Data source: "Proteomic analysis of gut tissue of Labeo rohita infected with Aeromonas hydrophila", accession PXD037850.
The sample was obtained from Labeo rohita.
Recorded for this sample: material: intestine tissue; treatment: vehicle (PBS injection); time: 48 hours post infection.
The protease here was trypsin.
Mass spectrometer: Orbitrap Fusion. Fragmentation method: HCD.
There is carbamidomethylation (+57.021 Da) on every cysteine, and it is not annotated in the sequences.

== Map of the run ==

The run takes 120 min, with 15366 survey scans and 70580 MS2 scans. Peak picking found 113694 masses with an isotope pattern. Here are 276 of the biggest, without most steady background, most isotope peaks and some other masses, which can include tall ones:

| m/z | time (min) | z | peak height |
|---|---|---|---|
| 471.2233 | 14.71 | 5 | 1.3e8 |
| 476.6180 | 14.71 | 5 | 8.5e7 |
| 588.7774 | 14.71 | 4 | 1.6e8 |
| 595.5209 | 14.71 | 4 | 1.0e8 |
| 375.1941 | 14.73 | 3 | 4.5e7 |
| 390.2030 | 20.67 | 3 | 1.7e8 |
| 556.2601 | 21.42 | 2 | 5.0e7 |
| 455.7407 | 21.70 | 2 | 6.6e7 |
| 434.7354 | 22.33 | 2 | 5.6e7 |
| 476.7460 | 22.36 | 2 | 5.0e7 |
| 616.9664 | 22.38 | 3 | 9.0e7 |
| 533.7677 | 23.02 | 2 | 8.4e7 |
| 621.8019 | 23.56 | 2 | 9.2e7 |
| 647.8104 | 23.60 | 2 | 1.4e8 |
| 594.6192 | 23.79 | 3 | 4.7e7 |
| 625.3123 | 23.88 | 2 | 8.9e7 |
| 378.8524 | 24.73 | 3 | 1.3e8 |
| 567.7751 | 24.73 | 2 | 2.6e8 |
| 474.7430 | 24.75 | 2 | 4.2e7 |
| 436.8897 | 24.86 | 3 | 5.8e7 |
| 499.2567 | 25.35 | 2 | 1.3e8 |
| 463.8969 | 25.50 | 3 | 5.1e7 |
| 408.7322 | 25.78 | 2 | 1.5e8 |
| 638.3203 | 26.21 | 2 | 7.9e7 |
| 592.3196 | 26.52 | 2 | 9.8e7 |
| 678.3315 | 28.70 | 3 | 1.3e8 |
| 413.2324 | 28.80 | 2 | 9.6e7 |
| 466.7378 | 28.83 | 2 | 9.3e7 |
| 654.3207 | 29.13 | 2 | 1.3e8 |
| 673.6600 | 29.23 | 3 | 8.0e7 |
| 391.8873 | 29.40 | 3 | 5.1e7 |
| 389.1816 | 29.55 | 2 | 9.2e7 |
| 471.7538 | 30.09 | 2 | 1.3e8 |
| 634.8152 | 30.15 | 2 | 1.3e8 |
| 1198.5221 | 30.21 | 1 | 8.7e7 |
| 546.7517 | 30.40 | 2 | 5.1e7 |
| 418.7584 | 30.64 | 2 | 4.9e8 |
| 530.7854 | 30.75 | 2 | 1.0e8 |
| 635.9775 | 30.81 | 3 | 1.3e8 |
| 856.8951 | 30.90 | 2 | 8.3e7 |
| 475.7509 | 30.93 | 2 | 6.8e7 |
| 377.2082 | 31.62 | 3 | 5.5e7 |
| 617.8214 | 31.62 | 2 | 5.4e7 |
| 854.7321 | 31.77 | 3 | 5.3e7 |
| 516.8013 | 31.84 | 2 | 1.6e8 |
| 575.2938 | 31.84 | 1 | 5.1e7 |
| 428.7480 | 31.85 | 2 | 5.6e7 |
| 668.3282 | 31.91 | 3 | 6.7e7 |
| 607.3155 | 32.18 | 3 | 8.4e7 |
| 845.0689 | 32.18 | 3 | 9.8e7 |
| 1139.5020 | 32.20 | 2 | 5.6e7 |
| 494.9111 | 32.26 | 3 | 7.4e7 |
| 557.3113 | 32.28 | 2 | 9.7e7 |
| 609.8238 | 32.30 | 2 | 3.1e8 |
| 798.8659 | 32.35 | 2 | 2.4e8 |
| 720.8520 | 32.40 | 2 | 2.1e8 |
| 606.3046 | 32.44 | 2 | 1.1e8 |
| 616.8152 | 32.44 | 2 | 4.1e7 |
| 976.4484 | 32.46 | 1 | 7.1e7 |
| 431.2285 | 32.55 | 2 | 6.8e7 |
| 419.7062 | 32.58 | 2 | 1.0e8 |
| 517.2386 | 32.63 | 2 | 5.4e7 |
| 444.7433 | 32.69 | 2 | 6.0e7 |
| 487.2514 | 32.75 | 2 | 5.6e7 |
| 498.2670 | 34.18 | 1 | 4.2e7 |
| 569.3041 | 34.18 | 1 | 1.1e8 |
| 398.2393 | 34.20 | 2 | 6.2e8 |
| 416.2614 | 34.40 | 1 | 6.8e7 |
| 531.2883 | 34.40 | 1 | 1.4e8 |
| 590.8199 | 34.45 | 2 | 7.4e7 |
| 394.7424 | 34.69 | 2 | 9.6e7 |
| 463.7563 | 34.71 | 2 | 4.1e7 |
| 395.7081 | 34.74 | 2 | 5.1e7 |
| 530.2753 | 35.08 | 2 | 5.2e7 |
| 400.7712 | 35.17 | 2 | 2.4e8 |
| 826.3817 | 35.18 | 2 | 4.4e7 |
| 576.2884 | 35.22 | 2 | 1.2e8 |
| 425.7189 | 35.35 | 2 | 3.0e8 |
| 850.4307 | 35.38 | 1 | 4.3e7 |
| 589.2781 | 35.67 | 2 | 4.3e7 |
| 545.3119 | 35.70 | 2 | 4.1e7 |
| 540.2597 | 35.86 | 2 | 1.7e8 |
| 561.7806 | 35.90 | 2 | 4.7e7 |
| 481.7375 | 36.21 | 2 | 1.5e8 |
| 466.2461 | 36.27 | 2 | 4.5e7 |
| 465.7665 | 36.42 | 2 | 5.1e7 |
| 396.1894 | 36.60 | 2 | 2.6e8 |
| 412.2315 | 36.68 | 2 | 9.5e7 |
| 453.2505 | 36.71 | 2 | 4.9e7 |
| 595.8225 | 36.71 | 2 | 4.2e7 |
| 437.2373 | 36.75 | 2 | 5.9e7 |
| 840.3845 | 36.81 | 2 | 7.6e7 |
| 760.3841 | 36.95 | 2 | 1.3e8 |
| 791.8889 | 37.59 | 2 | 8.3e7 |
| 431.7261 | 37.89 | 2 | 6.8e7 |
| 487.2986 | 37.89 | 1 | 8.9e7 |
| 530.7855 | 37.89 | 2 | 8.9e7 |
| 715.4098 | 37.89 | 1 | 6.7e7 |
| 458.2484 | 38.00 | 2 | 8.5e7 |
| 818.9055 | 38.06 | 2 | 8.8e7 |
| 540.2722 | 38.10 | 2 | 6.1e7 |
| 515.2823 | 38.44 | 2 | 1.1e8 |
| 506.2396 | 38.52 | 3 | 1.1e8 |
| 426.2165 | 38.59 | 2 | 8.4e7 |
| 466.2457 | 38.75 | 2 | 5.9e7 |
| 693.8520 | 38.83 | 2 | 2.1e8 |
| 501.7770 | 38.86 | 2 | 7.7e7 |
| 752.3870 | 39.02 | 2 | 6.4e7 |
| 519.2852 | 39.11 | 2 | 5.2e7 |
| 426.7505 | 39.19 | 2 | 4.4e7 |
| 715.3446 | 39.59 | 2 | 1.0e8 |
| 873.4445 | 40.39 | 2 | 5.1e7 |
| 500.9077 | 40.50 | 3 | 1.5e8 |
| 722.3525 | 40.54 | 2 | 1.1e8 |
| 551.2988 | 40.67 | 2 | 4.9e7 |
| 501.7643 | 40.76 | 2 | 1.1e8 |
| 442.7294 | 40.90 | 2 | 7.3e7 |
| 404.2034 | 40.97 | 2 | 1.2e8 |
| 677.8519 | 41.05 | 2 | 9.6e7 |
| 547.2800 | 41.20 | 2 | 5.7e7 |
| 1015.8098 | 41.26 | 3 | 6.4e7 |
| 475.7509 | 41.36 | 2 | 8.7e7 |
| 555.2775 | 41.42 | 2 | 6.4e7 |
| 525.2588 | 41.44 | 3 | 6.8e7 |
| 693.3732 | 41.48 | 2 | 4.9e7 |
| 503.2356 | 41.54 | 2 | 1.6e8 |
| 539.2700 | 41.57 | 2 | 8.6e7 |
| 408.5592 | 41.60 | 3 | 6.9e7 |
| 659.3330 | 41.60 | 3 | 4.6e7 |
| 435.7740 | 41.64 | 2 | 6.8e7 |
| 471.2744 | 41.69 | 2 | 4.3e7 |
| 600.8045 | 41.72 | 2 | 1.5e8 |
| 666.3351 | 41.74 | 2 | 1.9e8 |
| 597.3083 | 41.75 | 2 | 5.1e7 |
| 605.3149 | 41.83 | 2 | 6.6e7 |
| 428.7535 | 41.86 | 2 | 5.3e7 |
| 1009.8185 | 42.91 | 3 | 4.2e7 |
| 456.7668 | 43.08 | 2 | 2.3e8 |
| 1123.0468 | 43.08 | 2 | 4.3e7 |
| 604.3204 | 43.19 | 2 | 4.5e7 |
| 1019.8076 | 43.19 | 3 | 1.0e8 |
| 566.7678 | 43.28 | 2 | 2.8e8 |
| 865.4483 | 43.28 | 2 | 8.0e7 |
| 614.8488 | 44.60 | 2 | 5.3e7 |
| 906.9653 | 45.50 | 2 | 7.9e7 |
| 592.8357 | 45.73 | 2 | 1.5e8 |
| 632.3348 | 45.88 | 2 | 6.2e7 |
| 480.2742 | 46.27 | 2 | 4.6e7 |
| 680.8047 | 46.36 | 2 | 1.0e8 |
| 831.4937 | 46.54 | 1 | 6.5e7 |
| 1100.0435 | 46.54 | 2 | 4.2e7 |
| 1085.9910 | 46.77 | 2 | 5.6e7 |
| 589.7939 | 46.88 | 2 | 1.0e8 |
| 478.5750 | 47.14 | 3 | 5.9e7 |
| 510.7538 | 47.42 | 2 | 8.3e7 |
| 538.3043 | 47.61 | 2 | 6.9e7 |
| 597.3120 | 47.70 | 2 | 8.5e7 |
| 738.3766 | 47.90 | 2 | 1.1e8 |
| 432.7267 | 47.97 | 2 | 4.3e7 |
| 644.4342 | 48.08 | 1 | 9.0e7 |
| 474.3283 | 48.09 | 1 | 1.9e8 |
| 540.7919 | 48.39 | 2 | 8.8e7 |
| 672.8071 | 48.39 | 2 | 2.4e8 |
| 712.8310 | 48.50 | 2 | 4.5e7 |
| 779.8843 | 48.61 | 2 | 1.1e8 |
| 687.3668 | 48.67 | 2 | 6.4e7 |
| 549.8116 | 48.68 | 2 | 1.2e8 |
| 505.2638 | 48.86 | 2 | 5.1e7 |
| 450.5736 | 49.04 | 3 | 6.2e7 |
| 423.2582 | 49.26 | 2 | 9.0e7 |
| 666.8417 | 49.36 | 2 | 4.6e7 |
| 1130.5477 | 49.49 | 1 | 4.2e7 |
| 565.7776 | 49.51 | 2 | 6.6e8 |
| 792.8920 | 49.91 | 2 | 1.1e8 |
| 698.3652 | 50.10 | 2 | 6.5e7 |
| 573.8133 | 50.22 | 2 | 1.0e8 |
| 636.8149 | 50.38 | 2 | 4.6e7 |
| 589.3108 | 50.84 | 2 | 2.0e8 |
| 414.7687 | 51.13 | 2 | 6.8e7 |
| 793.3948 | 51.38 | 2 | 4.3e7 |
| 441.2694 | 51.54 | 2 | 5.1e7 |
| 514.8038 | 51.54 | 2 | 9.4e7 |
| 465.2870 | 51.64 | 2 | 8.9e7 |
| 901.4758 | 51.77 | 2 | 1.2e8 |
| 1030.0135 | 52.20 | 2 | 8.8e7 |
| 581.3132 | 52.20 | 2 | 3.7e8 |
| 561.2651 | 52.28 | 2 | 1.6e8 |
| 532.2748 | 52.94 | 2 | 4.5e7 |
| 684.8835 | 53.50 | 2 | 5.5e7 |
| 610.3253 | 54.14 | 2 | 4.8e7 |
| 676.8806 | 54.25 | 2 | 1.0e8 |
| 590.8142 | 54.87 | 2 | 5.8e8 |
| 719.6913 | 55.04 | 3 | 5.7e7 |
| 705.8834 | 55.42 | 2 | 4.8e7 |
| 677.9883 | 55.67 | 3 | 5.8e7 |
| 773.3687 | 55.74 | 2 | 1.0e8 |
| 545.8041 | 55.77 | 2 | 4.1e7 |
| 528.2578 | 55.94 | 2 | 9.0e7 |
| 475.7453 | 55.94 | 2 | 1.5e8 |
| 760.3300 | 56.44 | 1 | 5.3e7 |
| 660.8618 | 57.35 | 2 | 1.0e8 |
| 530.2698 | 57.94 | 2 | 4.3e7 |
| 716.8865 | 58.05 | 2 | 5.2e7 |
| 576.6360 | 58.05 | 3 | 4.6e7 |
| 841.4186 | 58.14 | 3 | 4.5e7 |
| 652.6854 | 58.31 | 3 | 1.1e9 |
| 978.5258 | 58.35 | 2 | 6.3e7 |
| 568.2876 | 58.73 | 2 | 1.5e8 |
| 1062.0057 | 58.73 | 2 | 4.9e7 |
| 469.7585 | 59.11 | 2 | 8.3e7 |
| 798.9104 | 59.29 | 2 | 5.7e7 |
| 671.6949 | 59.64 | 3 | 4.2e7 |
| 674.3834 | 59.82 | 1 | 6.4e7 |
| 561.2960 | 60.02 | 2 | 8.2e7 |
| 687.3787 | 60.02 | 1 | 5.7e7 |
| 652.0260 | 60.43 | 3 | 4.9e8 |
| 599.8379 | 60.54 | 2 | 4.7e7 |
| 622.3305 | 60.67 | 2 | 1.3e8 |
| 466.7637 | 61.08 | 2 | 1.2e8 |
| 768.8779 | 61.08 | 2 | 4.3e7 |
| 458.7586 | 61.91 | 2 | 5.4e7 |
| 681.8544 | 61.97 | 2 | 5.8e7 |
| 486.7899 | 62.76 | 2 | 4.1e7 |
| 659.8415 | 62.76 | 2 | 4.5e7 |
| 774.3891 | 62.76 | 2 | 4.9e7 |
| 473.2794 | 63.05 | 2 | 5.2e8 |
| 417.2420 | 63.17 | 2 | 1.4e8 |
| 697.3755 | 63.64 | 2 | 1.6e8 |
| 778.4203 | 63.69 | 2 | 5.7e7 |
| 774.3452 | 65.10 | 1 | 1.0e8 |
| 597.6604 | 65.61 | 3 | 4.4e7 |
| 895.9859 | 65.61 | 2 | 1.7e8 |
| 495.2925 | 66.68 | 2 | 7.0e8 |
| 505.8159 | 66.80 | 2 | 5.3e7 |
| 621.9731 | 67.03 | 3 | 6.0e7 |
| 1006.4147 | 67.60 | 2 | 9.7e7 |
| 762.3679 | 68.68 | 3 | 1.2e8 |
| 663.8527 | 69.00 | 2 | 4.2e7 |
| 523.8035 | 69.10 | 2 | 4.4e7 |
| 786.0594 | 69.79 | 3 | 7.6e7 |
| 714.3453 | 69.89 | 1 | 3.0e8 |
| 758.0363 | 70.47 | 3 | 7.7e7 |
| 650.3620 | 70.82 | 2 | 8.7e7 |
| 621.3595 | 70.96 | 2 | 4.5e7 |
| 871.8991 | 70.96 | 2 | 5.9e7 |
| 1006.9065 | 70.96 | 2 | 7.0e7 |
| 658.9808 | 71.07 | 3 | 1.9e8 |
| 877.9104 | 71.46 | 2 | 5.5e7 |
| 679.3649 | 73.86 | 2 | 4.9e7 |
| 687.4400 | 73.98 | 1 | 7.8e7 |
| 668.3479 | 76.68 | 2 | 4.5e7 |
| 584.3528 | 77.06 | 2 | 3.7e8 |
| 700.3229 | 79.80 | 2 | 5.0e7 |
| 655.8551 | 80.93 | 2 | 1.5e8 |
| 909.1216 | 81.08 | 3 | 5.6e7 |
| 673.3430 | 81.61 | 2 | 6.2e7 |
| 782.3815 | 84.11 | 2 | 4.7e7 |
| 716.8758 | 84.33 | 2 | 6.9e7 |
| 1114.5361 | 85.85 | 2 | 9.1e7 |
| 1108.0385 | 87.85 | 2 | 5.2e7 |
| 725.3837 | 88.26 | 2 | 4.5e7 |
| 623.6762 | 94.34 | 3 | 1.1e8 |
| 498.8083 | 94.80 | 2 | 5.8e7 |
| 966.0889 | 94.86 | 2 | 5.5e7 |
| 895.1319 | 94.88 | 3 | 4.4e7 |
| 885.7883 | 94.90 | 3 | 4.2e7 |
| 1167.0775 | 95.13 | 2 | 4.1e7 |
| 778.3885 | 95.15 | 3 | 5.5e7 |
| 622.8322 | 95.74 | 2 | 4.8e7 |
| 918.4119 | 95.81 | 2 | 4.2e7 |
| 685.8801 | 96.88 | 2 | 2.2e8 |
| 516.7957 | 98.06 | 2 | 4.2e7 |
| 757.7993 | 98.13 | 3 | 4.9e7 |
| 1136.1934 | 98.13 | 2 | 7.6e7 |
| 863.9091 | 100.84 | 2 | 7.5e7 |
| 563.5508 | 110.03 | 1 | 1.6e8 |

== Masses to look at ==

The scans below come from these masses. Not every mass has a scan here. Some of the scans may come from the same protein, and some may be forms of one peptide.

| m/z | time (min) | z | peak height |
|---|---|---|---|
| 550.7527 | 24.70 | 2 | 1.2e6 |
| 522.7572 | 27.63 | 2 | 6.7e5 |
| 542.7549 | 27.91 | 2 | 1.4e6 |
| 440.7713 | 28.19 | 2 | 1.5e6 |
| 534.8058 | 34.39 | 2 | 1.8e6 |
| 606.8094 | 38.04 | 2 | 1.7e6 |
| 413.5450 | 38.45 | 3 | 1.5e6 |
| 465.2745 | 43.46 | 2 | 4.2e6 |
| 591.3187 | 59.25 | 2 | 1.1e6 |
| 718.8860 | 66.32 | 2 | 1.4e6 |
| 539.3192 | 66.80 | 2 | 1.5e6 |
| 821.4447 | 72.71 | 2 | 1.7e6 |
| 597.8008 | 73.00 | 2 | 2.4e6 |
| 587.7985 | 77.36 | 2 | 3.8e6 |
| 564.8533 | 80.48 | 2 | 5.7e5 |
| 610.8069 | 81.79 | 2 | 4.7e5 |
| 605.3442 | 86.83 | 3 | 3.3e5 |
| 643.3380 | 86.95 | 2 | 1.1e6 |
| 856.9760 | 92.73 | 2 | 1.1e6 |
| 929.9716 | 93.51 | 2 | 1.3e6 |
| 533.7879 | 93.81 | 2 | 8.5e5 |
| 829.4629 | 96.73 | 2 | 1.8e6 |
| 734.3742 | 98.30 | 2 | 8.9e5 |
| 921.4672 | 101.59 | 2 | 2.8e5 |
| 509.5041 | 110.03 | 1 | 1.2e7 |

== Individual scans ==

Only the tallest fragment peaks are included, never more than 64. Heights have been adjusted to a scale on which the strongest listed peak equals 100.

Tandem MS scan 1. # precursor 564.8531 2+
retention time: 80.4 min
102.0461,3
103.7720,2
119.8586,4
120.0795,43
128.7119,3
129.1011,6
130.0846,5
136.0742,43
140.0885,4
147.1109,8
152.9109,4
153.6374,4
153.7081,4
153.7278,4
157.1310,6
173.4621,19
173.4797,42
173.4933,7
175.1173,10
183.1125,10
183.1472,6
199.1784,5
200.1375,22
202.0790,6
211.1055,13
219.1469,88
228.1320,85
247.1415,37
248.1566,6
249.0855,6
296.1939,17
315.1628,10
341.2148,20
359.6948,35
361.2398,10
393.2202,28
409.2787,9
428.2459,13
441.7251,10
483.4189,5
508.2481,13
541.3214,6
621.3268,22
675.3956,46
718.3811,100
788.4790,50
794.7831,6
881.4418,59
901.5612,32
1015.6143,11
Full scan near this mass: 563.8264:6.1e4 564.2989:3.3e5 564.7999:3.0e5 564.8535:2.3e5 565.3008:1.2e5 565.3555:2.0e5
Likeliest peptide: LNILSNILTK
Probability: 0.99
Other possibilities: -
What each peak is:
129.1011,y1-H2O+
130.0846,y1-NH3+
147.1109,y1+
200.1375,a2+
211.1055,b2-NH3+
228.1320,b2+
248.1566,y2+
315.1628,int LSN
341.2148,b3+
361.2398,y3+
428.2459,int NILS
675.3956,y6+
788.4790,y7+
901.5612,y8+

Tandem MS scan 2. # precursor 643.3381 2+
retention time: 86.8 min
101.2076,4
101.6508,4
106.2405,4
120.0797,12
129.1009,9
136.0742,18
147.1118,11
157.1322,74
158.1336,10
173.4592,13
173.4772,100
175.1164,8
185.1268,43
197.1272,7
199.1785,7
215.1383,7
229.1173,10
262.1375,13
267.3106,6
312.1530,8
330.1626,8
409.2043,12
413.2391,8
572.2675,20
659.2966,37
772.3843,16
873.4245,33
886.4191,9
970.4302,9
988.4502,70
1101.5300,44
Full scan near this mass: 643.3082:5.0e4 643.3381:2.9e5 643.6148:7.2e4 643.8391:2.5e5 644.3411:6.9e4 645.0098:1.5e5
Likeliest peptide: ALIDTLSYFDK
Probability: 0.99
Other possibilities: -
What each peak is:
120.0797,imm(F)
129.1009,y1-H2O+
136.0742,imm(Y)
147.1118,y1+
157.1322,a2+
158.1336,a2+ M+1
185.1268,b2+
197.1272,int TL-H2O
215.1383,int TL
229.1173,int ID
262.1375,y2+
312.1530,int IDT-H2O
330.1626,int IDT
409.2043,y3+
413.2391,b4+
572.2675,y4+
659.2966,y5+
772.3843,y6+
873.4245,y7+
970.4302,y8-H2O+
988.4502,y8+
1101.5300,y9+

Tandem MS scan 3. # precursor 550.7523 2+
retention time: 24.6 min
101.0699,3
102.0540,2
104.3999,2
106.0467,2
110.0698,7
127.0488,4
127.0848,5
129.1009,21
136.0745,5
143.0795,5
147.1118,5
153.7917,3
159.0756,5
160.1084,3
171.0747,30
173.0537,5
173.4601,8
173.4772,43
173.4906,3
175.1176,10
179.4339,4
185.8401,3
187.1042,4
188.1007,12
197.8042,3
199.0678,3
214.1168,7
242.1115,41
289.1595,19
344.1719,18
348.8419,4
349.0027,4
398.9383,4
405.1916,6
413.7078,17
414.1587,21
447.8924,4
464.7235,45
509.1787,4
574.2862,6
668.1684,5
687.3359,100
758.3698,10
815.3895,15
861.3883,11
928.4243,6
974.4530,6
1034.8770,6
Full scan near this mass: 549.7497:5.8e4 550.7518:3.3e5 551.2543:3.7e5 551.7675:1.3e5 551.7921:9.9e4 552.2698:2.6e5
Likeliest peptide: GDP[Oxidation]GAP[Oxidation]GIDNR
Probability: 0.90
Other possibilities: -
What each peak is:
143.0795,int P[Oxidation]G-CO
171.0747,int P[Oxidation]G
173.0537,b2+
175.1176,y1+
242.1115,int P[Oxidation]GA
289.1595,y2+
344.1719,y6++
414.1587,b5+
464.7235,y9++
574.2862,y5+
687.3359,y6+
758.3698,y7+
815.3895,y8+

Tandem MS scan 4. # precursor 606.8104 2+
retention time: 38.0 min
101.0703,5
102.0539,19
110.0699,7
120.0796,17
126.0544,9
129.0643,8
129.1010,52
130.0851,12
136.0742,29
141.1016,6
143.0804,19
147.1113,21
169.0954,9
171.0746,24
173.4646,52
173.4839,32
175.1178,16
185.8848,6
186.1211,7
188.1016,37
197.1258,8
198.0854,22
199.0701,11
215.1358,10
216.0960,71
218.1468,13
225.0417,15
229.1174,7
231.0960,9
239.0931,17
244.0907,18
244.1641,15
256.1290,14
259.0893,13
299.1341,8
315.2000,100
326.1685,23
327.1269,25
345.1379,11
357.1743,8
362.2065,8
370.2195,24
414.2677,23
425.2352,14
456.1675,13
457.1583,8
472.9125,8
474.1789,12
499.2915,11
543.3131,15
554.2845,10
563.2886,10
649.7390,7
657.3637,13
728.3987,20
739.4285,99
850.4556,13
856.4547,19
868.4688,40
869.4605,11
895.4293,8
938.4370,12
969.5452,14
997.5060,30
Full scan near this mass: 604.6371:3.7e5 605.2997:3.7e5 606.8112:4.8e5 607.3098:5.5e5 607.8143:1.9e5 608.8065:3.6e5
Likeliest peptide: NTEEPVEVPAK
Probability: 0.99
Other possibilities: -
What each peak is:
102.0539,imm(E)
129.1010,y1-H2O+
130.0851,y1-NH3+
141.1016,int PA-CO
147.1113,y1+
169.0954,int PA
188.1016,a2+
197.1258,int PV
198.0854,b2-H2O+
199.0701,b2-NH3+
216.0960,b2+
218.1468,y2+
229.1174,int VE
231.0960,int TE
259.0893,int EE
315.2000,y3+
326.1685,int EPV
327.1269,b3-H2O+
345.1379,b3+
370.2195,y7++
414.2677,y4+
425.2352,int PVEV
456.1675,b4-H2O+
474.1789,b4+
543.3131,y5+
739.4285,y7+
850.4556,y8-H2O+
868.4688,y8+
997.5060,y9+

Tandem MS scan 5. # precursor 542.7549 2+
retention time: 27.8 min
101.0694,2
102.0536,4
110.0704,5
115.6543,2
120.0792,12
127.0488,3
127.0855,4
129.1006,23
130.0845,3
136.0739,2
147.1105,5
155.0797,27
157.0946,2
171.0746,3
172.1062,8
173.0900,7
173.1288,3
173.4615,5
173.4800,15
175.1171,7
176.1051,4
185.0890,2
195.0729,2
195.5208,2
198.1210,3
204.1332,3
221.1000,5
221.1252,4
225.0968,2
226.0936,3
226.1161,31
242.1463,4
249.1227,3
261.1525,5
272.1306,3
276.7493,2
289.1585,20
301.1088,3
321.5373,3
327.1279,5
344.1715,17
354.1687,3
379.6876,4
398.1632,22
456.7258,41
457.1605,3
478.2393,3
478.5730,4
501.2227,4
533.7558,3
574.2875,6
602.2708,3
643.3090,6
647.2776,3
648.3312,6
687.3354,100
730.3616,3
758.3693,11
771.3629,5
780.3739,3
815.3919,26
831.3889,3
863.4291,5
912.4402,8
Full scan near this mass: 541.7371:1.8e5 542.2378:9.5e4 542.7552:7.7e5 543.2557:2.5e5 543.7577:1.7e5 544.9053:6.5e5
Relative to scan 3, this peptide measures about 15.99 Da lighter. Shared peaks include that scan's y1+, y2+, y5+, y6+, y6++, y7+ and y8+. Moved by the same mass, divided by the ion's charge: scan 3's b5+ to 398.1632, y9++ to 456.7258.
Likeliest peptide: GDPGAP[Oxidation]GIDNR
Probability: 0.90
Other possibilities: -
What each peak is:
127.0855,int PG-CO
155.0797,int PG
157.0946,int AP[Oxidation]-CO
171.0746,int P[Oxidation]G
175.1171,y1+
185.0890,int AP[Oxidation]
226.1161,int PGA
272.1306,y2-NH3+
289.1585,y2+
327.1279,b4+
344.1715,y6++
379.6876,y7++
398.1632,b5+
456.7258,y9++
574.2875,y5+
687.3354,y6+
758.3693,y7+
815.3919,y8+
912.4402,y9+

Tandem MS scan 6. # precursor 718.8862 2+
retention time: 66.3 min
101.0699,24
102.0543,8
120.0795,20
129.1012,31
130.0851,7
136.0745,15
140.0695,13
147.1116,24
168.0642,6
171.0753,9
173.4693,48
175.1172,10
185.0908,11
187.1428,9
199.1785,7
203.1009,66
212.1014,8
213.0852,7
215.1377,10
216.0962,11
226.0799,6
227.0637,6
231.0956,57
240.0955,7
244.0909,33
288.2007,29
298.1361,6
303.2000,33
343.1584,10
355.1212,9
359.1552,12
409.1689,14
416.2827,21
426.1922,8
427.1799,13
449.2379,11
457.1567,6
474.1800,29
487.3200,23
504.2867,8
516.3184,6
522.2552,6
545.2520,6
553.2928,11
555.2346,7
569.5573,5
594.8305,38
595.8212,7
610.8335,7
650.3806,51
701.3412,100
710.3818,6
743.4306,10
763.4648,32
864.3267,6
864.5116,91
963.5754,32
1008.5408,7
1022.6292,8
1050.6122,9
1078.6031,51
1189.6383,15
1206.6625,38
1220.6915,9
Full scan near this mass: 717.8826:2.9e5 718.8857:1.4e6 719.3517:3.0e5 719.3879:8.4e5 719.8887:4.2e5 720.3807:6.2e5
Likeliest peptide: TEENVTIYAIGVK
Probability: 0.99
Other possibilities: -
What each peak is:
102.0543,imm(E)
129.1012,y1-H2O+
130.0851,y1-NH3+
136.0745,imm(Y)
147.1116,y1+
187.1428,int TI-CO
203.1009,a2+
213.0852,b2-H2O+
215.1377,int TI
216.0962,int EN-CO
226.0799,int EN-H2O
231.0956,b2+
244.0909,int EN
303.2000,y3+
343.1584,int ENV
416.2827,y4+
449.2379,int TIYA
457.1567,b4-NH3+
474.1800,b4+
487.3200,y5+
555.2346,b5-H2O+
594.8305,y11-H2O++
650.3806,y6+
763.4648,y7+
864.5116,y8+
963.5754,y9+
1189.6383,y11-NH3+
1206.6625,y11+

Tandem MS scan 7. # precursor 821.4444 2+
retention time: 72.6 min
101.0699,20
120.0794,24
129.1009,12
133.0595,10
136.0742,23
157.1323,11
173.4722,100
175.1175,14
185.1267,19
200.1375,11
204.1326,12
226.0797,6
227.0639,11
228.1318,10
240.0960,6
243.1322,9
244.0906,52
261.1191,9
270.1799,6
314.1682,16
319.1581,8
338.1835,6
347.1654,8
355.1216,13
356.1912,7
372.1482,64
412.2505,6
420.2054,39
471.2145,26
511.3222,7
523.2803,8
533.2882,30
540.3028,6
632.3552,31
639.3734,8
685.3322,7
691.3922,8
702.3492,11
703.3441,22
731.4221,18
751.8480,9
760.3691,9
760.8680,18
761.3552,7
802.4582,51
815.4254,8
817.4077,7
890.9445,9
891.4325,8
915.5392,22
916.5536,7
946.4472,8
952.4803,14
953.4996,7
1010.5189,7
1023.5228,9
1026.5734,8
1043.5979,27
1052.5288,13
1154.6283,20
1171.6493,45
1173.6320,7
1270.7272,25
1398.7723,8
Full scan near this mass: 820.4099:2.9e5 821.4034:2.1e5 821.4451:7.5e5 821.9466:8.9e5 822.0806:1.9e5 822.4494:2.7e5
Likeliest peptide: DQQVQQIAVVITDGK
Probability: 0.99
Other possibilities: -
What each peak is:
101.0699,imm(Q)
129.1009,y1-H2O+
157.1323,int IA-CO
185.1267,int IA
200.1375,int QV-CO
204.1326,y2+
226.0797,b2-H2O+
227.0639,b2-NH3+
228.1318,int QV
244.0906,b2+
270.1799,int AVV
319.1581,y3+
355.1216,b3-NH3+
356.1912,int QQV
372.1482,b3+
412.2505,int QIAV
420.2054,y4+
471.2145,b4+
533.2882,y5+
632.3552,y6+
731.4221,y7+
802.4582,y8+
915.5392,y9+
1010.5189,b9+
1026.5734,y10-NH3+
1043.5979,y10+
1154.6283,y11-NH3+
1171.6493,y11+
1270.7272,y12+
1398.7723,y13+

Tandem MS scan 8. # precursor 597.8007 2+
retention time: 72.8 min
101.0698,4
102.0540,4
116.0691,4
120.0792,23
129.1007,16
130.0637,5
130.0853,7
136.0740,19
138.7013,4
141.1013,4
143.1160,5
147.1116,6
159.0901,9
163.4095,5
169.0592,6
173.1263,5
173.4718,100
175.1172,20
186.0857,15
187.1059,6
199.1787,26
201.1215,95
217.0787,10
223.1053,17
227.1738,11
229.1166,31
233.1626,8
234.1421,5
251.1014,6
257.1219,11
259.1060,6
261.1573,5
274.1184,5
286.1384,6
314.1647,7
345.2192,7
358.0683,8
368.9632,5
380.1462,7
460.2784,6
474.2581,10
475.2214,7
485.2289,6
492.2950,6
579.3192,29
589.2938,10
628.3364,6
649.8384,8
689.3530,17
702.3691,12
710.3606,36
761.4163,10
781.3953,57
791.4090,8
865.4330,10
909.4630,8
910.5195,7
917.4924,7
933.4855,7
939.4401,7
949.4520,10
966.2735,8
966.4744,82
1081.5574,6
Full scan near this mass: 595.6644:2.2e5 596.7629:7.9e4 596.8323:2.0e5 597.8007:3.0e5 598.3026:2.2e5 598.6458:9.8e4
Likeliest peptide: DIGQAMSFVAR
Probability: 0.99
Other possibilities: -
What each peak is:
101.0698,imm(Q)
120.0792,imm(F)
175.1172,y1+
186.0857,int GQ
201.1215,a2+
229.1166,b2+
257.1219,int GQA
286.1384,b3+
345.2192,y3+
475.2214,y9-NH3++
485.2289,b5+
492.2950,y4+
579.3192,y5+
710.3606,y6+
781.3953,y7+
909.4630,y8+
949.4520,b9+
966.4744,y9+

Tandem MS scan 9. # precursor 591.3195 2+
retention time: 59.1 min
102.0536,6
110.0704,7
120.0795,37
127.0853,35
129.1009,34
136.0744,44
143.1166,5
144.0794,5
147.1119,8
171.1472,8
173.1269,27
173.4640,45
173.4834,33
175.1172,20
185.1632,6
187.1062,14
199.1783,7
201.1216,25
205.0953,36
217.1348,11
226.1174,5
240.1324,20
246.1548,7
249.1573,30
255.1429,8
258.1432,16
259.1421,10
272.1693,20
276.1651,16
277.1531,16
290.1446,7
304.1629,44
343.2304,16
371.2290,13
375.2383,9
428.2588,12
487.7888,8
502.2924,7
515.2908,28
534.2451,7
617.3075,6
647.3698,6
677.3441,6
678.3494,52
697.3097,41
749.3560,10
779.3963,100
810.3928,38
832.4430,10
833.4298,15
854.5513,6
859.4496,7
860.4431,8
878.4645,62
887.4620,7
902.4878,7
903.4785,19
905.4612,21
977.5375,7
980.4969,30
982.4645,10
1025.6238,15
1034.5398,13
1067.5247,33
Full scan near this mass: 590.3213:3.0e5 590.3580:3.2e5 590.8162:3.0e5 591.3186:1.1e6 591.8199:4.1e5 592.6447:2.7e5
Likeliest peptide: FGVVTYSGVPR
Probability: 0.99
Other possibilities: -
What each peak is:
120.0795,imm(F)
136.0744,imm(Y)
175.1172,y1+
205.0953,b2+
255.1429,y2-NH3+
272.1693,y2+
276.1651,a3+
304.1629,b3+
428.2588,y4+
515.2908,y5+
678.3494,y6+
779.3963,y7+
878.4645,y8+
977.5375,y9+
Another precursor seems to contribute: ISGLIYEETR/2 at m/z 590.81, with b2+ 201.1216, b3+ 258.1432, y4+ 534.2451, b6+ 647.3698, y5+ 697.3097, y6+ 810.3928, y8+ 980.4969, y9+ 1067.5247

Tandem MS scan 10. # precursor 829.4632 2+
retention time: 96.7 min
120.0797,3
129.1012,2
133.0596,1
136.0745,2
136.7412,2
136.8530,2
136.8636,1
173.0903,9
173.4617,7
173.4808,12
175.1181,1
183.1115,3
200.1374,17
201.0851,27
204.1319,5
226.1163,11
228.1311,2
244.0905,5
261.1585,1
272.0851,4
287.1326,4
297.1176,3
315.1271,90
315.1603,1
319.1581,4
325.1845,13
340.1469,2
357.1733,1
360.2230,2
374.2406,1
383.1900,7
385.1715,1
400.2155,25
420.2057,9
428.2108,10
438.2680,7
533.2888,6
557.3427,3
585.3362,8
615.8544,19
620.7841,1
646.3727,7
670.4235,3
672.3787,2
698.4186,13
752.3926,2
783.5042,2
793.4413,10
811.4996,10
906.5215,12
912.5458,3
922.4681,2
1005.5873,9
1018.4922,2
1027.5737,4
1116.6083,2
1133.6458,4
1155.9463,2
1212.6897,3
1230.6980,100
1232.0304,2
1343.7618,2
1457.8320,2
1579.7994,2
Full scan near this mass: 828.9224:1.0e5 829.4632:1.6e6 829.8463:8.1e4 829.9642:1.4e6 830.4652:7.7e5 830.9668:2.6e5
Likeliest peptide: AENIPQVLFLITDGK
Probability: 0.99
Other possibilities: -
What each peak is:
120.0797,imm(F)
129.1012,y1-H2O+
173.0903,a2+
200.1374,int NI-CO
201.0851,b2+
204.1319,y2+
226.1163,int PQ
228.1311,int NI
244.0905,int EN
261.1585,int LF
287.1326,a3+
297.1176,b3-H2O+
315.1271,b3+
319.1581,y3+
325.1845,int NIP
357.1733,int ENI
360.2230,int VLF
374.2406,int LFL
400.2155,a4+
420.2057,y4+
428.2108,b4+
438.2680,int IPQV
533.2888,y5+
585.3362,int PQVLF
615.8544,y11++
646.3727,y6+
698.4186,int PQVLFL
752.3926,b7+
793.4413,y7+
906.5215,y8+
1005.5873,y9+
1133.6458,y10+
1212.6897,y11-H2O+
1230.6980,y11+
1457.8320,y13+

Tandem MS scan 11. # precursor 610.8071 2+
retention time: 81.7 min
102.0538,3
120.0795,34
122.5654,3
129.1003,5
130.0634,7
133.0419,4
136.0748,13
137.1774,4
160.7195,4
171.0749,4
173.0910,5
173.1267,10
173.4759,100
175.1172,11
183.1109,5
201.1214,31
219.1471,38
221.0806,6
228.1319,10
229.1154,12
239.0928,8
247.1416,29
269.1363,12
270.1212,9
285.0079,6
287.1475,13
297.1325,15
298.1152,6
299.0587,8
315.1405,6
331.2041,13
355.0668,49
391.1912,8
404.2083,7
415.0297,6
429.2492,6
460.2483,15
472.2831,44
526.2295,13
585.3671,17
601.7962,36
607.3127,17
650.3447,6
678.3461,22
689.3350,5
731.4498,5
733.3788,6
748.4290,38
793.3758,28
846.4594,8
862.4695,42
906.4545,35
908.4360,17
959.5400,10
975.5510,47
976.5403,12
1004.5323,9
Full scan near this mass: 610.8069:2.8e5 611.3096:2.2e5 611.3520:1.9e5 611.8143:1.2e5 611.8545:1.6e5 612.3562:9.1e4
Likeliest peptide: QWLDAFEVGR
Probability: 0.99
Other possibilities: -
What each peak is:
102.0538,imm(E)
120.0795,imm(F)
175.1172,y1+
287.1475,a2+
297.1325,b2-H2O+
298.1152,b2-NH3+
315.1405,b2+
331.2041,y3+
460.2483,y4+
526.2295,b4-NH3+
601.7962,prec-H2O++
607.3127,y5+
678.3461,y6+
793.3758,y7+
906.4545,y8+

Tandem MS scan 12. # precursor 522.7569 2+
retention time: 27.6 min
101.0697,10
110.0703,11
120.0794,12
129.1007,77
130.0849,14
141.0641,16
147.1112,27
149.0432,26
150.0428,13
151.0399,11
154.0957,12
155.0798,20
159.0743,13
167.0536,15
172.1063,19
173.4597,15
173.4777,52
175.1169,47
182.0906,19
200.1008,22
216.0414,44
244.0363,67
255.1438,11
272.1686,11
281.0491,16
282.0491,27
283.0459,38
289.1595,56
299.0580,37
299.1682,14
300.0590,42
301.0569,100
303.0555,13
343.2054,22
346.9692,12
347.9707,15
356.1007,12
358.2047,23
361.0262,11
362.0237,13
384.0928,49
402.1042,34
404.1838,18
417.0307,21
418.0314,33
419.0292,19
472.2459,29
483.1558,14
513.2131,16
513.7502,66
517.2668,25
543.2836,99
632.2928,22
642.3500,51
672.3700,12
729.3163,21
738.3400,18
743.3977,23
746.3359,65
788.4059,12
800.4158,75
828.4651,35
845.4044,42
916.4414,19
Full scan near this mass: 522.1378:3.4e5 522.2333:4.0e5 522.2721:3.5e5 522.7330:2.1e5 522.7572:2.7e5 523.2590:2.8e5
Likeliest peptide: QAVNDLDNR
Probability: 0.99
Other possibilities: -
What each peak is:
101.0697,a1+
172.1063,a2+
175.1169,y1+
182.0906,b2-H2O+
200.1008,b2+
289.1595,y2+
299.1682,b3+
404.1838,y3+
513.7502,prec-H2O++
517.2668,y4+
632.2928,y5+
738.3400,b7-H2O+
746.3359,y6+
845.4044,y7+
916.4414,y8+

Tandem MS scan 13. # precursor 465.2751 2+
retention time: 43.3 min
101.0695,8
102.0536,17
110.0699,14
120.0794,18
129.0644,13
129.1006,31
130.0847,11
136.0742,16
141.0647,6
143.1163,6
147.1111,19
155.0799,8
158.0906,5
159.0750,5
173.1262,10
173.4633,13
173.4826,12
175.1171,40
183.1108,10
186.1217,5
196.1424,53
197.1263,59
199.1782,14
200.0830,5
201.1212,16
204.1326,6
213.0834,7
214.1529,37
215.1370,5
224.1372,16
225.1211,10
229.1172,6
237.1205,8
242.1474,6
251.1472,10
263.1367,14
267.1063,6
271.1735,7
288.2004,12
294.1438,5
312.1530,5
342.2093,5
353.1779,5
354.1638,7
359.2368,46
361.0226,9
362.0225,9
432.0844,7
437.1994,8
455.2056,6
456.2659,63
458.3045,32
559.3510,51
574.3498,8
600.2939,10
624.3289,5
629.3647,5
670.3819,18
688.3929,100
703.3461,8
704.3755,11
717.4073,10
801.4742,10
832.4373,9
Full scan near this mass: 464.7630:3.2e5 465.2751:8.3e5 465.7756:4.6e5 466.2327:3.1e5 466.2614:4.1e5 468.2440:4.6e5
Likeliest peptide: QIETVALR
Probability: 0.99
Other possibilities: -
What each peak is:
101.0695,a1+
102.0536,imm(E)
158.0906,y1-NH3+
173.1262,int TV-CO
175.1171,y1+
183.1108,int TV-H2O
201.1212,int TV
214.1529,a2+
224.1372,b2-H2O+
225.1211,b2-NH3+
242.1474,b2+
271.1735,y2-NH3+
288.2004,y2+
342.2093,y3-NH3+
353.1779,b3-H2O+
354.1638,b3-NH3+
359.2368,y3+
455.2056,b4-NH3+
456.2659,prec-H2O++
458.3045,y4+
559.3510,y5+
624.3289,b6-H2O+
670.3819,y6-H2O+
688.3929,y6+
801.4742,y7+

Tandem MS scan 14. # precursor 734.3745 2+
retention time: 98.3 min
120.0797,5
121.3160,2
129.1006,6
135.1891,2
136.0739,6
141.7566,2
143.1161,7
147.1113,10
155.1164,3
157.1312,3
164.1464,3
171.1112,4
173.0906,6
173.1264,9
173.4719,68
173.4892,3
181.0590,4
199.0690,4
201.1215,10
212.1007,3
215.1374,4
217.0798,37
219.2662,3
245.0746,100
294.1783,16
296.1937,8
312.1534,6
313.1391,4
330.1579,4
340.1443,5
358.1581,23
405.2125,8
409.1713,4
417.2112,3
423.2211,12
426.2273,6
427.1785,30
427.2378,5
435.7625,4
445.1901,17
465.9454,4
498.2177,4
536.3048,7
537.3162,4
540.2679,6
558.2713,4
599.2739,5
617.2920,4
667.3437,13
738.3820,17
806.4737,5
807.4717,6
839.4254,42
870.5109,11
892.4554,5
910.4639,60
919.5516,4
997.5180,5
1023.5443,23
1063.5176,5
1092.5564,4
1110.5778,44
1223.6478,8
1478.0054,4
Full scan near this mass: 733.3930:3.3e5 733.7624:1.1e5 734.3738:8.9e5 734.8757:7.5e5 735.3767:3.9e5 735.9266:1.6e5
Likeliest peptide: DELSLATAMLEFK
Probability: 0.99
Other possibilities: -
What each peak is:
120.0797,imm(F)
129.1006,y1-H2O+
147.1113,y1+
173.0906,int AT
173.1264,int LS-CO
201.1215,int LS
217.0798,a2+
245.0746,b2+
294.1783,y2+
340.1443,b3-H2O+
358.1581,b3+
405.2125,y3-H2O+
417.2112,int TAML
423.2211,y3+
427.1785,b4-H2O+
445.1901,b4+
536.3048,y4+
540.2679,b5-H2O+
558.2713,b5+
667.3437,y5+
738.3820,y6+
839.4254,y7+
892.4554,y8-H2O+
910.4639,y8+
1023.5443,y9+
1092.5564,y10-H2O+
1110.5778,y10+

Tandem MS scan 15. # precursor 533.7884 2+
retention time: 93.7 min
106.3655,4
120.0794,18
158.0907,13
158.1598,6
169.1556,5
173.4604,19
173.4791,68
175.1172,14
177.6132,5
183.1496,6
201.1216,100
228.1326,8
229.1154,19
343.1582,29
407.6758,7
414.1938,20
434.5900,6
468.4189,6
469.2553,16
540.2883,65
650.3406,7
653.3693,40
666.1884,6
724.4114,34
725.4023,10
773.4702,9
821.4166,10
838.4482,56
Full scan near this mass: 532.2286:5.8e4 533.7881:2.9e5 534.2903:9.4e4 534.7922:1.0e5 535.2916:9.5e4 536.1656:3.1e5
Likeliest peptide: DLNALAFFR
Probability: 0.99
Other possibilities: -
What each peak is:
120.0794,imm(F)
158.0907,y1-NH3+
175.1172,y1+
201.1216,a2+
228.1326,int LN
229.1154,b2+
343.1582,b3+
414.1938,b4+
469.2553,y3+
540.2883,y4+
653.3693,y5+
724.4114,y6+
821.4166,y7-NH3+
838.4482,y7+

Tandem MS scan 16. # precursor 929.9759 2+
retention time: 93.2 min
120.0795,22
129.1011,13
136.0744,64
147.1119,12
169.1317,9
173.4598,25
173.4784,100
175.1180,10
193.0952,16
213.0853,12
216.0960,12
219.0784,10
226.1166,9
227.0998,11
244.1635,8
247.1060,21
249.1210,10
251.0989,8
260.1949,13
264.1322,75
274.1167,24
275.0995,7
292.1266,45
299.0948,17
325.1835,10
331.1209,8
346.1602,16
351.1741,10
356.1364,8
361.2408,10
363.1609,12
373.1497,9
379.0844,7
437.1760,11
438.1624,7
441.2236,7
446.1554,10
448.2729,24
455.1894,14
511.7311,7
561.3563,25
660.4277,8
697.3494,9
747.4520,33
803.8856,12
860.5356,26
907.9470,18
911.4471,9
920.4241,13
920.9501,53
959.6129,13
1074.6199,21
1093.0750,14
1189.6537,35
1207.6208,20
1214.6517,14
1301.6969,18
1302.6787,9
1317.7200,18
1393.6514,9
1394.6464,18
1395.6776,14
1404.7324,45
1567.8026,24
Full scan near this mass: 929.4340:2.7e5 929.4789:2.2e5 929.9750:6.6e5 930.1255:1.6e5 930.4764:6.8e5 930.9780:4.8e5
Likeliest peptide: QYYSQDDVLSVISTLK
Probability: 0.99
Other possibilities: -
What each peak is:
129.1011,y1-H2O+
136.0744,imm(Y)
147.1119,y1+
216.0960,int SQ
251.0989,int YS
260.1949,y2+
264.1322,a2+
274.1167,b2-H2O+
275.0995,b2-NH3+
292.1266,b2+
331.1209,int SQD
361.2408,y3+
437.1760,b3-H2O+
438.1624,b3-NH3+
448.2729,y4+
455.1894,b3+
561.3563,y5+
660.4277,y6+
747.4520,y7+
860.5356,y8+
920.9501,prec-H2O++
959.6129,y9+
1074.6199,y10+
1189.6537,y11+
1317.7200,y12+
1393.6514,b12-H2O+
1394.6464,b12-NH3+
1404.7324,y13+
1567.8026,y14+

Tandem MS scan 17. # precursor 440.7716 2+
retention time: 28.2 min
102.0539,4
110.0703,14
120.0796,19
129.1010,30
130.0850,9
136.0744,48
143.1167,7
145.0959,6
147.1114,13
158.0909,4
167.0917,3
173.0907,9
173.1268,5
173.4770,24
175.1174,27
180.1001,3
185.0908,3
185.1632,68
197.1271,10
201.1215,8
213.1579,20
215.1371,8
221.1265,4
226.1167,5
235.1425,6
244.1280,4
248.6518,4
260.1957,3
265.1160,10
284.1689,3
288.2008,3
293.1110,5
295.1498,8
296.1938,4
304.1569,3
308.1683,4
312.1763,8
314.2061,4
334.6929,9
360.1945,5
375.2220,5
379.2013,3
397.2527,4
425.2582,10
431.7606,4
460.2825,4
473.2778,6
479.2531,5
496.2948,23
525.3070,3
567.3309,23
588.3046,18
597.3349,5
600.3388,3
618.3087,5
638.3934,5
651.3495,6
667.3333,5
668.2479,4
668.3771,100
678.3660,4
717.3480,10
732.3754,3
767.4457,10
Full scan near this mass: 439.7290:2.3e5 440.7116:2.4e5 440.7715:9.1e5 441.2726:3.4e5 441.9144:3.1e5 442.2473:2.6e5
Likeliest peptide: LVTAAIHR
Probability: 0.99
Other possibilities: -
What each peak is:
110.0703,imm(H)
145.0959,int TA-CO
158.0909,y1-NH3+
173.0907,int TA
173.1268,int VT-CO
175.1174,y1+
185.1632,a2+
201.1215,int VT
213.1579,b2+
226.1167,int TAA-H2O
244.1280,int TAA
248.6518,y4++
284.1689,y5++
295.1498,y2-NH3+
296.1938,b3-H2O+
312.1763,y2+
314.2061,b3+
334.6929,y6++
375.2220,y7-H2O++
425.2582,y3+
431.7606,prec-H2O++
496.2948,y4+
567.3309,y5+
651.3495,y6-NH3+
668.3771,y6+
767.4457,y7+

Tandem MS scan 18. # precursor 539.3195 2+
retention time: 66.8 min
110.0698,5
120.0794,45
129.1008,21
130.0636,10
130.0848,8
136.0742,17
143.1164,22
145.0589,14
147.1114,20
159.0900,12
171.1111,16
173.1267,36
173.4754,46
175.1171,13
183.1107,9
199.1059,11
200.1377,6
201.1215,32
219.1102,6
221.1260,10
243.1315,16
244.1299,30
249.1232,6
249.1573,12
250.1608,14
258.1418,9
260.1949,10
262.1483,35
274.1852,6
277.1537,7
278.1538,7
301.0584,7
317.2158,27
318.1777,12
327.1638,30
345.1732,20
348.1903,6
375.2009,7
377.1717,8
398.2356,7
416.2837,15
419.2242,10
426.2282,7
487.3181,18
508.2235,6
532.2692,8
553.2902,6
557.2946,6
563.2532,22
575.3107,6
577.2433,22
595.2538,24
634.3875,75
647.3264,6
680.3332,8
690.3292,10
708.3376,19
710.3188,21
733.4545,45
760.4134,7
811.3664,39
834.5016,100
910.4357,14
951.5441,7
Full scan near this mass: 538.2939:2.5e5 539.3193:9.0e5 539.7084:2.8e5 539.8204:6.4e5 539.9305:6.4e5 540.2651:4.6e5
Likeliest peptide: SGVTVFAVGIK
Probability: 0.99
Other possibilities: -
What each peak is:
120.0794,imm(F)
129.1008,y1-H2O+
130.0848,y1-NH3+
143.1164,int AV-CO
145.0589,b2+
147.1114,y1+
171.1111,int AV
173.1267,int VT-CO
183.1107,int VT-H2O
201.1215,int VT
219.1102,int FA
244.1299,b3+
258.1418,int GVT
260.1949,y2+
317.2158,y3+
318.1777,int VFA
327.1638,b4-H2O+
345.1732,b4+
348.1903,int TVF
375.2009,int FAVG
416.2837,y4+
419.2242,int TVFA
426.2282,b5-H2O+
487.3181,y5+
634.3875,y6+
733.4545,y7+
834.5016,y8+
Another precursor seems to contribute: GHGAGGASIVTFWDSR/3 at m/z 539.93, with y1+ 175.1171, y2+ 262.1483, y3+ 377.1717, b7+ 508.2235, y4+ 563.2532, b8+ 595.2538, b9+ 708.3376, y5+ 710.3188, y6+ 811.3664, y7+ 910.4357

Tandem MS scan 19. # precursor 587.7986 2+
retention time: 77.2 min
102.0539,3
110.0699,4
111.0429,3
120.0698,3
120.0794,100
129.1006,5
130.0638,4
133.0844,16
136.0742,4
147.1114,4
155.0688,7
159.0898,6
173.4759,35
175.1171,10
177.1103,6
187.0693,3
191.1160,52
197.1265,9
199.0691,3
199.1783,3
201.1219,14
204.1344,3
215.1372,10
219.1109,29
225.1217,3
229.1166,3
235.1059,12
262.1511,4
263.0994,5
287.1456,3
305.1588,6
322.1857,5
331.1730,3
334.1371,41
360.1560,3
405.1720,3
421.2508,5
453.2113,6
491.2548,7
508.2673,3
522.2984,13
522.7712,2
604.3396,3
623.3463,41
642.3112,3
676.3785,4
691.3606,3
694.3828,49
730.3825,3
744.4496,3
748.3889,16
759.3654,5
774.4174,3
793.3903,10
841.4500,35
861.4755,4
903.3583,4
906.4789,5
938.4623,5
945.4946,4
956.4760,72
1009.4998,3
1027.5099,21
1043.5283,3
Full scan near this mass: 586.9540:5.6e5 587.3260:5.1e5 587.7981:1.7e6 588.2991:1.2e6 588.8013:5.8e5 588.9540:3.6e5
Likeliest peptide: FADFATTVFR
Probability: 0.99
Other possibilities: -
What each peak is:
120.0794,imm(F)
175.1171,y1+
187.0693,int AD
191.1160,a2+
201.1219,int TV
219.1109,b2+
235.1059,int DF-CO
263.0994,int DF
305.1588,y2-NH3+
322.1857,y2+
334.1371,b3+
405.1720,int ADFA
421.2508,y3+
522.2984,y4+
623.3463,y5+
676.3785,y6-H2O+
694.3828,y6+
841.4500,y7+
938.4623,y8-H2O+
956.4760,y8+
1009.4998,y9-H2O+
1027.5099,y9+

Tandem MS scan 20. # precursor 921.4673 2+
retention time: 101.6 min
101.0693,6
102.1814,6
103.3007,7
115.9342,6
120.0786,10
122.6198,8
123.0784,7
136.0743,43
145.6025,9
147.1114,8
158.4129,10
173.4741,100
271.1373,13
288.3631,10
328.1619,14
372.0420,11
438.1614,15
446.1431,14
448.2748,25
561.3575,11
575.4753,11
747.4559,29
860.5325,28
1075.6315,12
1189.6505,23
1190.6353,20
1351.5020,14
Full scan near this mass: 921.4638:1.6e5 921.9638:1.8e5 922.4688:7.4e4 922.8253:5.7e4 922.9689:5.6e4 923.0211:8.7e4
Against scan 16, this peptide measures about 17.02 Da lighter. The peaks in common include that scan's y1+, y4+, y5+, y7+, y8+ and y11+. Shifted by that mass: scan 16's b3+ to 438.1614.
Likeliest peptide: [Gln->pyro-Glu]-QYYSQDDVLSVISTLK
Probability: 0.90
Other possibilities: -
What each peak is:
101.0693,imm(Q)
136.0743,imm(Y)
147.1114,y1+
438.1614,b3+
448.2748,y4+
561.3575,y5+
747.4559,y7+
860.5325,y8+
1189.6505,y11+

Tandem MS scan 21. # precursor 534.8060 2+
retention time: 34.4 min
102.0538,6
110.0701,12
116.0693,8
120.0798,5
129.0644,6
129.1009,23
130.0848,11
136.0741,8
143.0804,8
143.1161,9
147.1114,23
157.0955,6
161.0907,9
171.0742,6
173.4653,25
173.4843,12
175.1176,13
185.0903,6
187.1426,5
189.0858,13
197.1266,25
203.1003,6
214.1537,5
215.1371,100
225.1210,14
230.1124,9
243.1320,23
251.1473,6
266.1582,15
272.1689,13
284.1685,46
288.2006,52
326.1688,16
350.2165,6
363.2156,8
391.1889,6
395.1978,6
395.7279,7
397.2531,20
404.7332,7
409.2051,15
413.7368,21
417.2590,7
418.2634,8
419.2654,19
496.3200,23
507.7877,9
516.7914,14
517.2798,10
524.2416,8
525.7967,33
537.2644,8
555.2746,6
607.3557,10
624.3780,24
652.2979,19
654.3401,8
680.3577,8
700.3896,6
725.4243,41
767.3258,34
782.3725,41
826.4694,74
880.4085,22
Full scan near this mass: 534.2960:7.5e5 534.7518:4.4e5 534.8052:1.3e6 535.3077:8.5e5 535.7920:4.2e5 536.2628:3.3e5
Likeliest peptide: ELTTQVLHK
Probability: 0.99
Other possibilities: -
What each peak is:
102.0538,a1+
110.0701,imm(H)
129.1009,y1-H2O+
130.0848,y1-NH3+
147.1114,y1+
185.0903,int TT-H2O
203.1003,int TT
215.1371,a2+
225.1210,b2-H2O+
230.1124,int TQ
243.1320,b2+
251.1473,int LH
266.1582,y2-H2O+
284.1685,y2+
326.1688,b3-H2O+
350.2165,int VLH
363.2156,y6++
397.2531,y3+
404.7332,y7-H2O++
413.7368,y7++
496.3200,y4+
525.7967,prec-H2O++
555.2746,b5-H2O+
607.3557,y5-NH3+
624.3780,y5+
654.3401,b6-H2O+
725.4243,y6+
826.4694,y7+

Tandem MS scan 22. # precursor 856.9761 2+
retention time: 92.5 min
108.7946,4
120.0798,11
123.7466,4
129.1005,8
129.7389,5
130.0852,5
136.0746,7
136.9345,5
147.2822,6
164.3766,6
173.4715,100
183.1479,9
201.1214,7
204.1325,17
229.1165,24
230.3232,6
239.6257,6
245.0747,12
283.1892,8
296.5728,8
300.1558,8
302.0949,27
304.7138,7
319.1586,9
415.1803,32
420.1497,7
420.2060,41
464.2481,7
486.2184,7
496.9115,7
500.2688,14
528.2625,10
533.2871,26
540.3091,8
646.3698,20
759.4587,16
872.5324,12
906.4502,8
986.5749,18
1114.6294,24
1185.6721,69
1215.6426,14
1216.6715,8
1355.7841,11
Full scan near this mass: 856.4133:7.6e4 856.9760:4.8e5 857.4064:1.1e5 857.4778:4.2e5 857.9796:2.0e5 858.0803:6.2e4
Likeliest peptide: IDEGIAQNLLLITDGK
Probability: 0.99
Other possibilities: -
What each peak is:
129.1005,y1-H2O+
130.0852,y1-NH3+
201.1214,a2+
204.1325,y2+
229.1165,b2+
245.0747,int DE
302.0949,int DEG
319.1586,y3+
415.1803,b4+
420.2060,y4+
500.2688,a5+
528.2625,b5+
533.2871,y5+
646.3698,y6+
759.4587,y7+
872.5324,y8+
986.5749,y9+
1114.6294,y10+
1185.6721,y11+
1355.7841,y13+

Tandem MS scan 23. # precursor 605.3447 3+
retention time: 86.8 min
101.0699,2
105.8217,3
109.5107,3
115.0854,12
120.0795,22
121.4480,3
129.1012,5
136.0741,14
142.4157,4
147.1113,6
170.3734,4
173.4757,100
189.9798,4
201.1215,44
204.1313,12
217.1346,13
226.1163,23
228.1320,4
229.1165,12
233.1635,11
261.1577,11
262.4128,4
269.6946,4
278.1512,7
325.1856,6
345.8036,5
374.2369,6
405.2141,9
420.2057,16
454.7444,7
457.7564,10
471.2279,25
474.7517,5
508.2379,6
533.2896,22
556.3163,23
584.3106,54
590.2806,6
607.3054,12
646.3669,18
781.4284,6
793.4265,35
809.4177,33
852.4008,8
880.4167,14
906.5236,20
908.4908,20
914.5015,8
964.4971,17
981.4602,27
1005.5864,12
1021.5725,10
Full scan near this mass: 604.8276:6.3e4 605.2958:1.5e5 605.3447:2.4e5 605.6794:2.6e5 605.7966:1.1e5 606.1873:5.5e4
Relative to scan 10, the neutral mass is about 156.10 Da heavier. Shared peaks include that scan's y2+, y4+, y5+, y6+, y8+ and y9+. Shifted by that mass: that scan's b3+ to 471.2279 (b4+ here), b4+ to 584.3106 (b5+ here), b7+ to 908.4908 (b8+ here).
Likeliest peptide: RAENIPQVLFLITDGK
Probability: 0.99
Other possibilities: -
What each peak is:
101.0699,imm(Q)
120.0795,imm(F)
129.1012,y1-H2O+
147.1113,y1+
204.1313,y2+
325.1856,int NIP
405.2141,b7++
420.2057,y4+
454.7444,b8++
471.2279,b4+
533.2896,y5+
556.3163,a5+
584.3106,b5+
646.3669,y6+
781.4284,a7+
809.4177,b7+
906.5236,y8+
908.4908,b8+
1005.5864,y9+
1021.5725,b9+
Another precursor seems to contribute: DLTSWVTEMK/2 at m/z 605.30, with b2+ 229.1165, y2+ 278.1512, y4+ 508.2379, y5+ 607.3054, y7+ 880.4167, y8+ 981.4602

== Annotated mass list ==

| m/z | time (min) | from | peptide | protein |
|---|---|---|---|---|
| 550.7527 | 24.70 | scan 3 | GDP[Oxidation]GAP[Oxidation]GIDNR | Collagen alpha-6(VI) chain-like protein (A0A498LQS3) |
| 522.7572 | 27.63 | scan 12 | QAVNDLDNR | Collagen alpha-6(VI) chain-like protein (A0A498LQS3) |
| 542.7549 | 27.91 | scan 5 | GDPGAP[Oxidation]GIDNR | Collagen alpha-6(VI) chain-like protein (A0A498LQS3) |
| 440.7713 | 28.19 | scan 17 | LVTAAIHR | Collagen alpha-6(VI) chain-like protein (A0A498LQS3) |
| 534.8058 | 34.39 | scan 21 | ELTTQVLHK | Collagen alpha-6(VI) chain-like protein (A0A498LQS3) |
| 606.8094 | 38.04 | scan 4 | NTEEPVEVPAK | Collagen alpha-6(VI) chain-like protein (A0A498LQS3) |
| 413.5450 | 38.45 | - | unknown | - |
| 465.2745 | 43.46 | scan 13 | QIETVALR | Collagen alpha-6(VI) chain-like protein (A0A498LQS3) |
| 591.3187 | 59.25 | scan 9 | FGVVTYSGVPR | Collagen alpha-6(VI) chain-like protein (A0A498LQS3) |
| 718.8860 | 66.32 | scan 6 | TEENVTIYAIGVK | Collagen alpha-6(VI) chain-like protein (A0A498LQS3) |
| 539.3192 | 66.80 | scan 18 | SGVTVFAVGIK | Collagen alpha-6(VI) chain-like protein (A0A498LQS3) |
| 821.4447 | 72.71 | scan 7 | DQQVQQIAVVITDGK | Collagen alpha-6(VI) chain-like protein (A0A498LQS3) |
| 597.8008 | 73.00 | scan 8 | DIGQAMSFVAR | Collagen alpha-6(VI) chain-like protein (A0A498LQS3) |
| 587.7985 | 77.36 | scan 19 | FADFATTVFR | Collagen alpha-6(VI) chain-like protein (A0A498LQS3) |
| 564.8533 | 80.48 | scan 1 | LNILSNILTK | Collagen alpha-6(VI) chain-like protein (A0A498LQS3) |
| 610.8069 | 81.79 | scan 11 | QWLDAFEVGR | Collagen alpha-6(VI) chain-like protein (A0A498LQS3) |
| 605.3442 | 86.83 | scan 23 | RAENIPQVLFLITDGK | Collagen alpha-6(VI) chain-like protein (A0A498LQS3) |
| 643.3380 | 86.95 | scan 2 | ALIDTLSYFDK | Collagen alpha-6(VI) chain-like protein (A0A498LQS3) |
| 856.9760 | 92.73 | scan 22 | IDEGIAQNLLLITDGK | Collagen alpha-6(VI) chain-like protein (A0A498LQS3) |
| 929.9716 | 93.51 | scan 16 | QYYSQDDVLSVISTLK | Collagen alpha-6(VI) chain-like protein (A0A498LQS3) |
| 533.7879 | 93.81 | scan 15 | DLNALAFFR | Collagen alpha-6(VI) chain-like protein (A0A498LQS3) |
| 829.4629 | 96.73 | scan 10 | AENIPQVLFLITDGK | Collagen alpha-6(VI) chain-like protein (A0A498LQS3) |
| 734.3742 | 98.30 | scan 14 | DELSLATAMLEFK | Collagen alpha-6(VI) chain-like protein (A0A498LQS3) |
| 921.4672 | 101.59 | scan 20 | [Gln->pyro-Glu]-QYYSQDDVLSVISTLK | Collagen alpha-6(VI) chain-like protein (A0A498LQS3) |
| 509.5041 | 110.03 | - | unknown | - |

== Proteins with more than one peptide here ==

- Scans 1, 2, 3, 4, 5, 6, 7, 8, 9, 10, 11, 12, 13, 14, 15, 16, 17, 18, 19, 20, 21, 22 and 23: 21 peptides of Collagen alpha-6(VI) chain-like protein (ROHU_035255, A0A498LQS3). These scans cover residues 687-701, 716-726, 754-763, 816-825, 835-844, 856-864, 906-916, 920-932, 1145-1153, 1205-1215, 1222-1237, 1248-1258, 1264-1279, 1455-1470, 1476-1484, 1577-1584, 1734-1741, 1842-1852, 2107-2117 and 2143-2155 of its 2637 residues.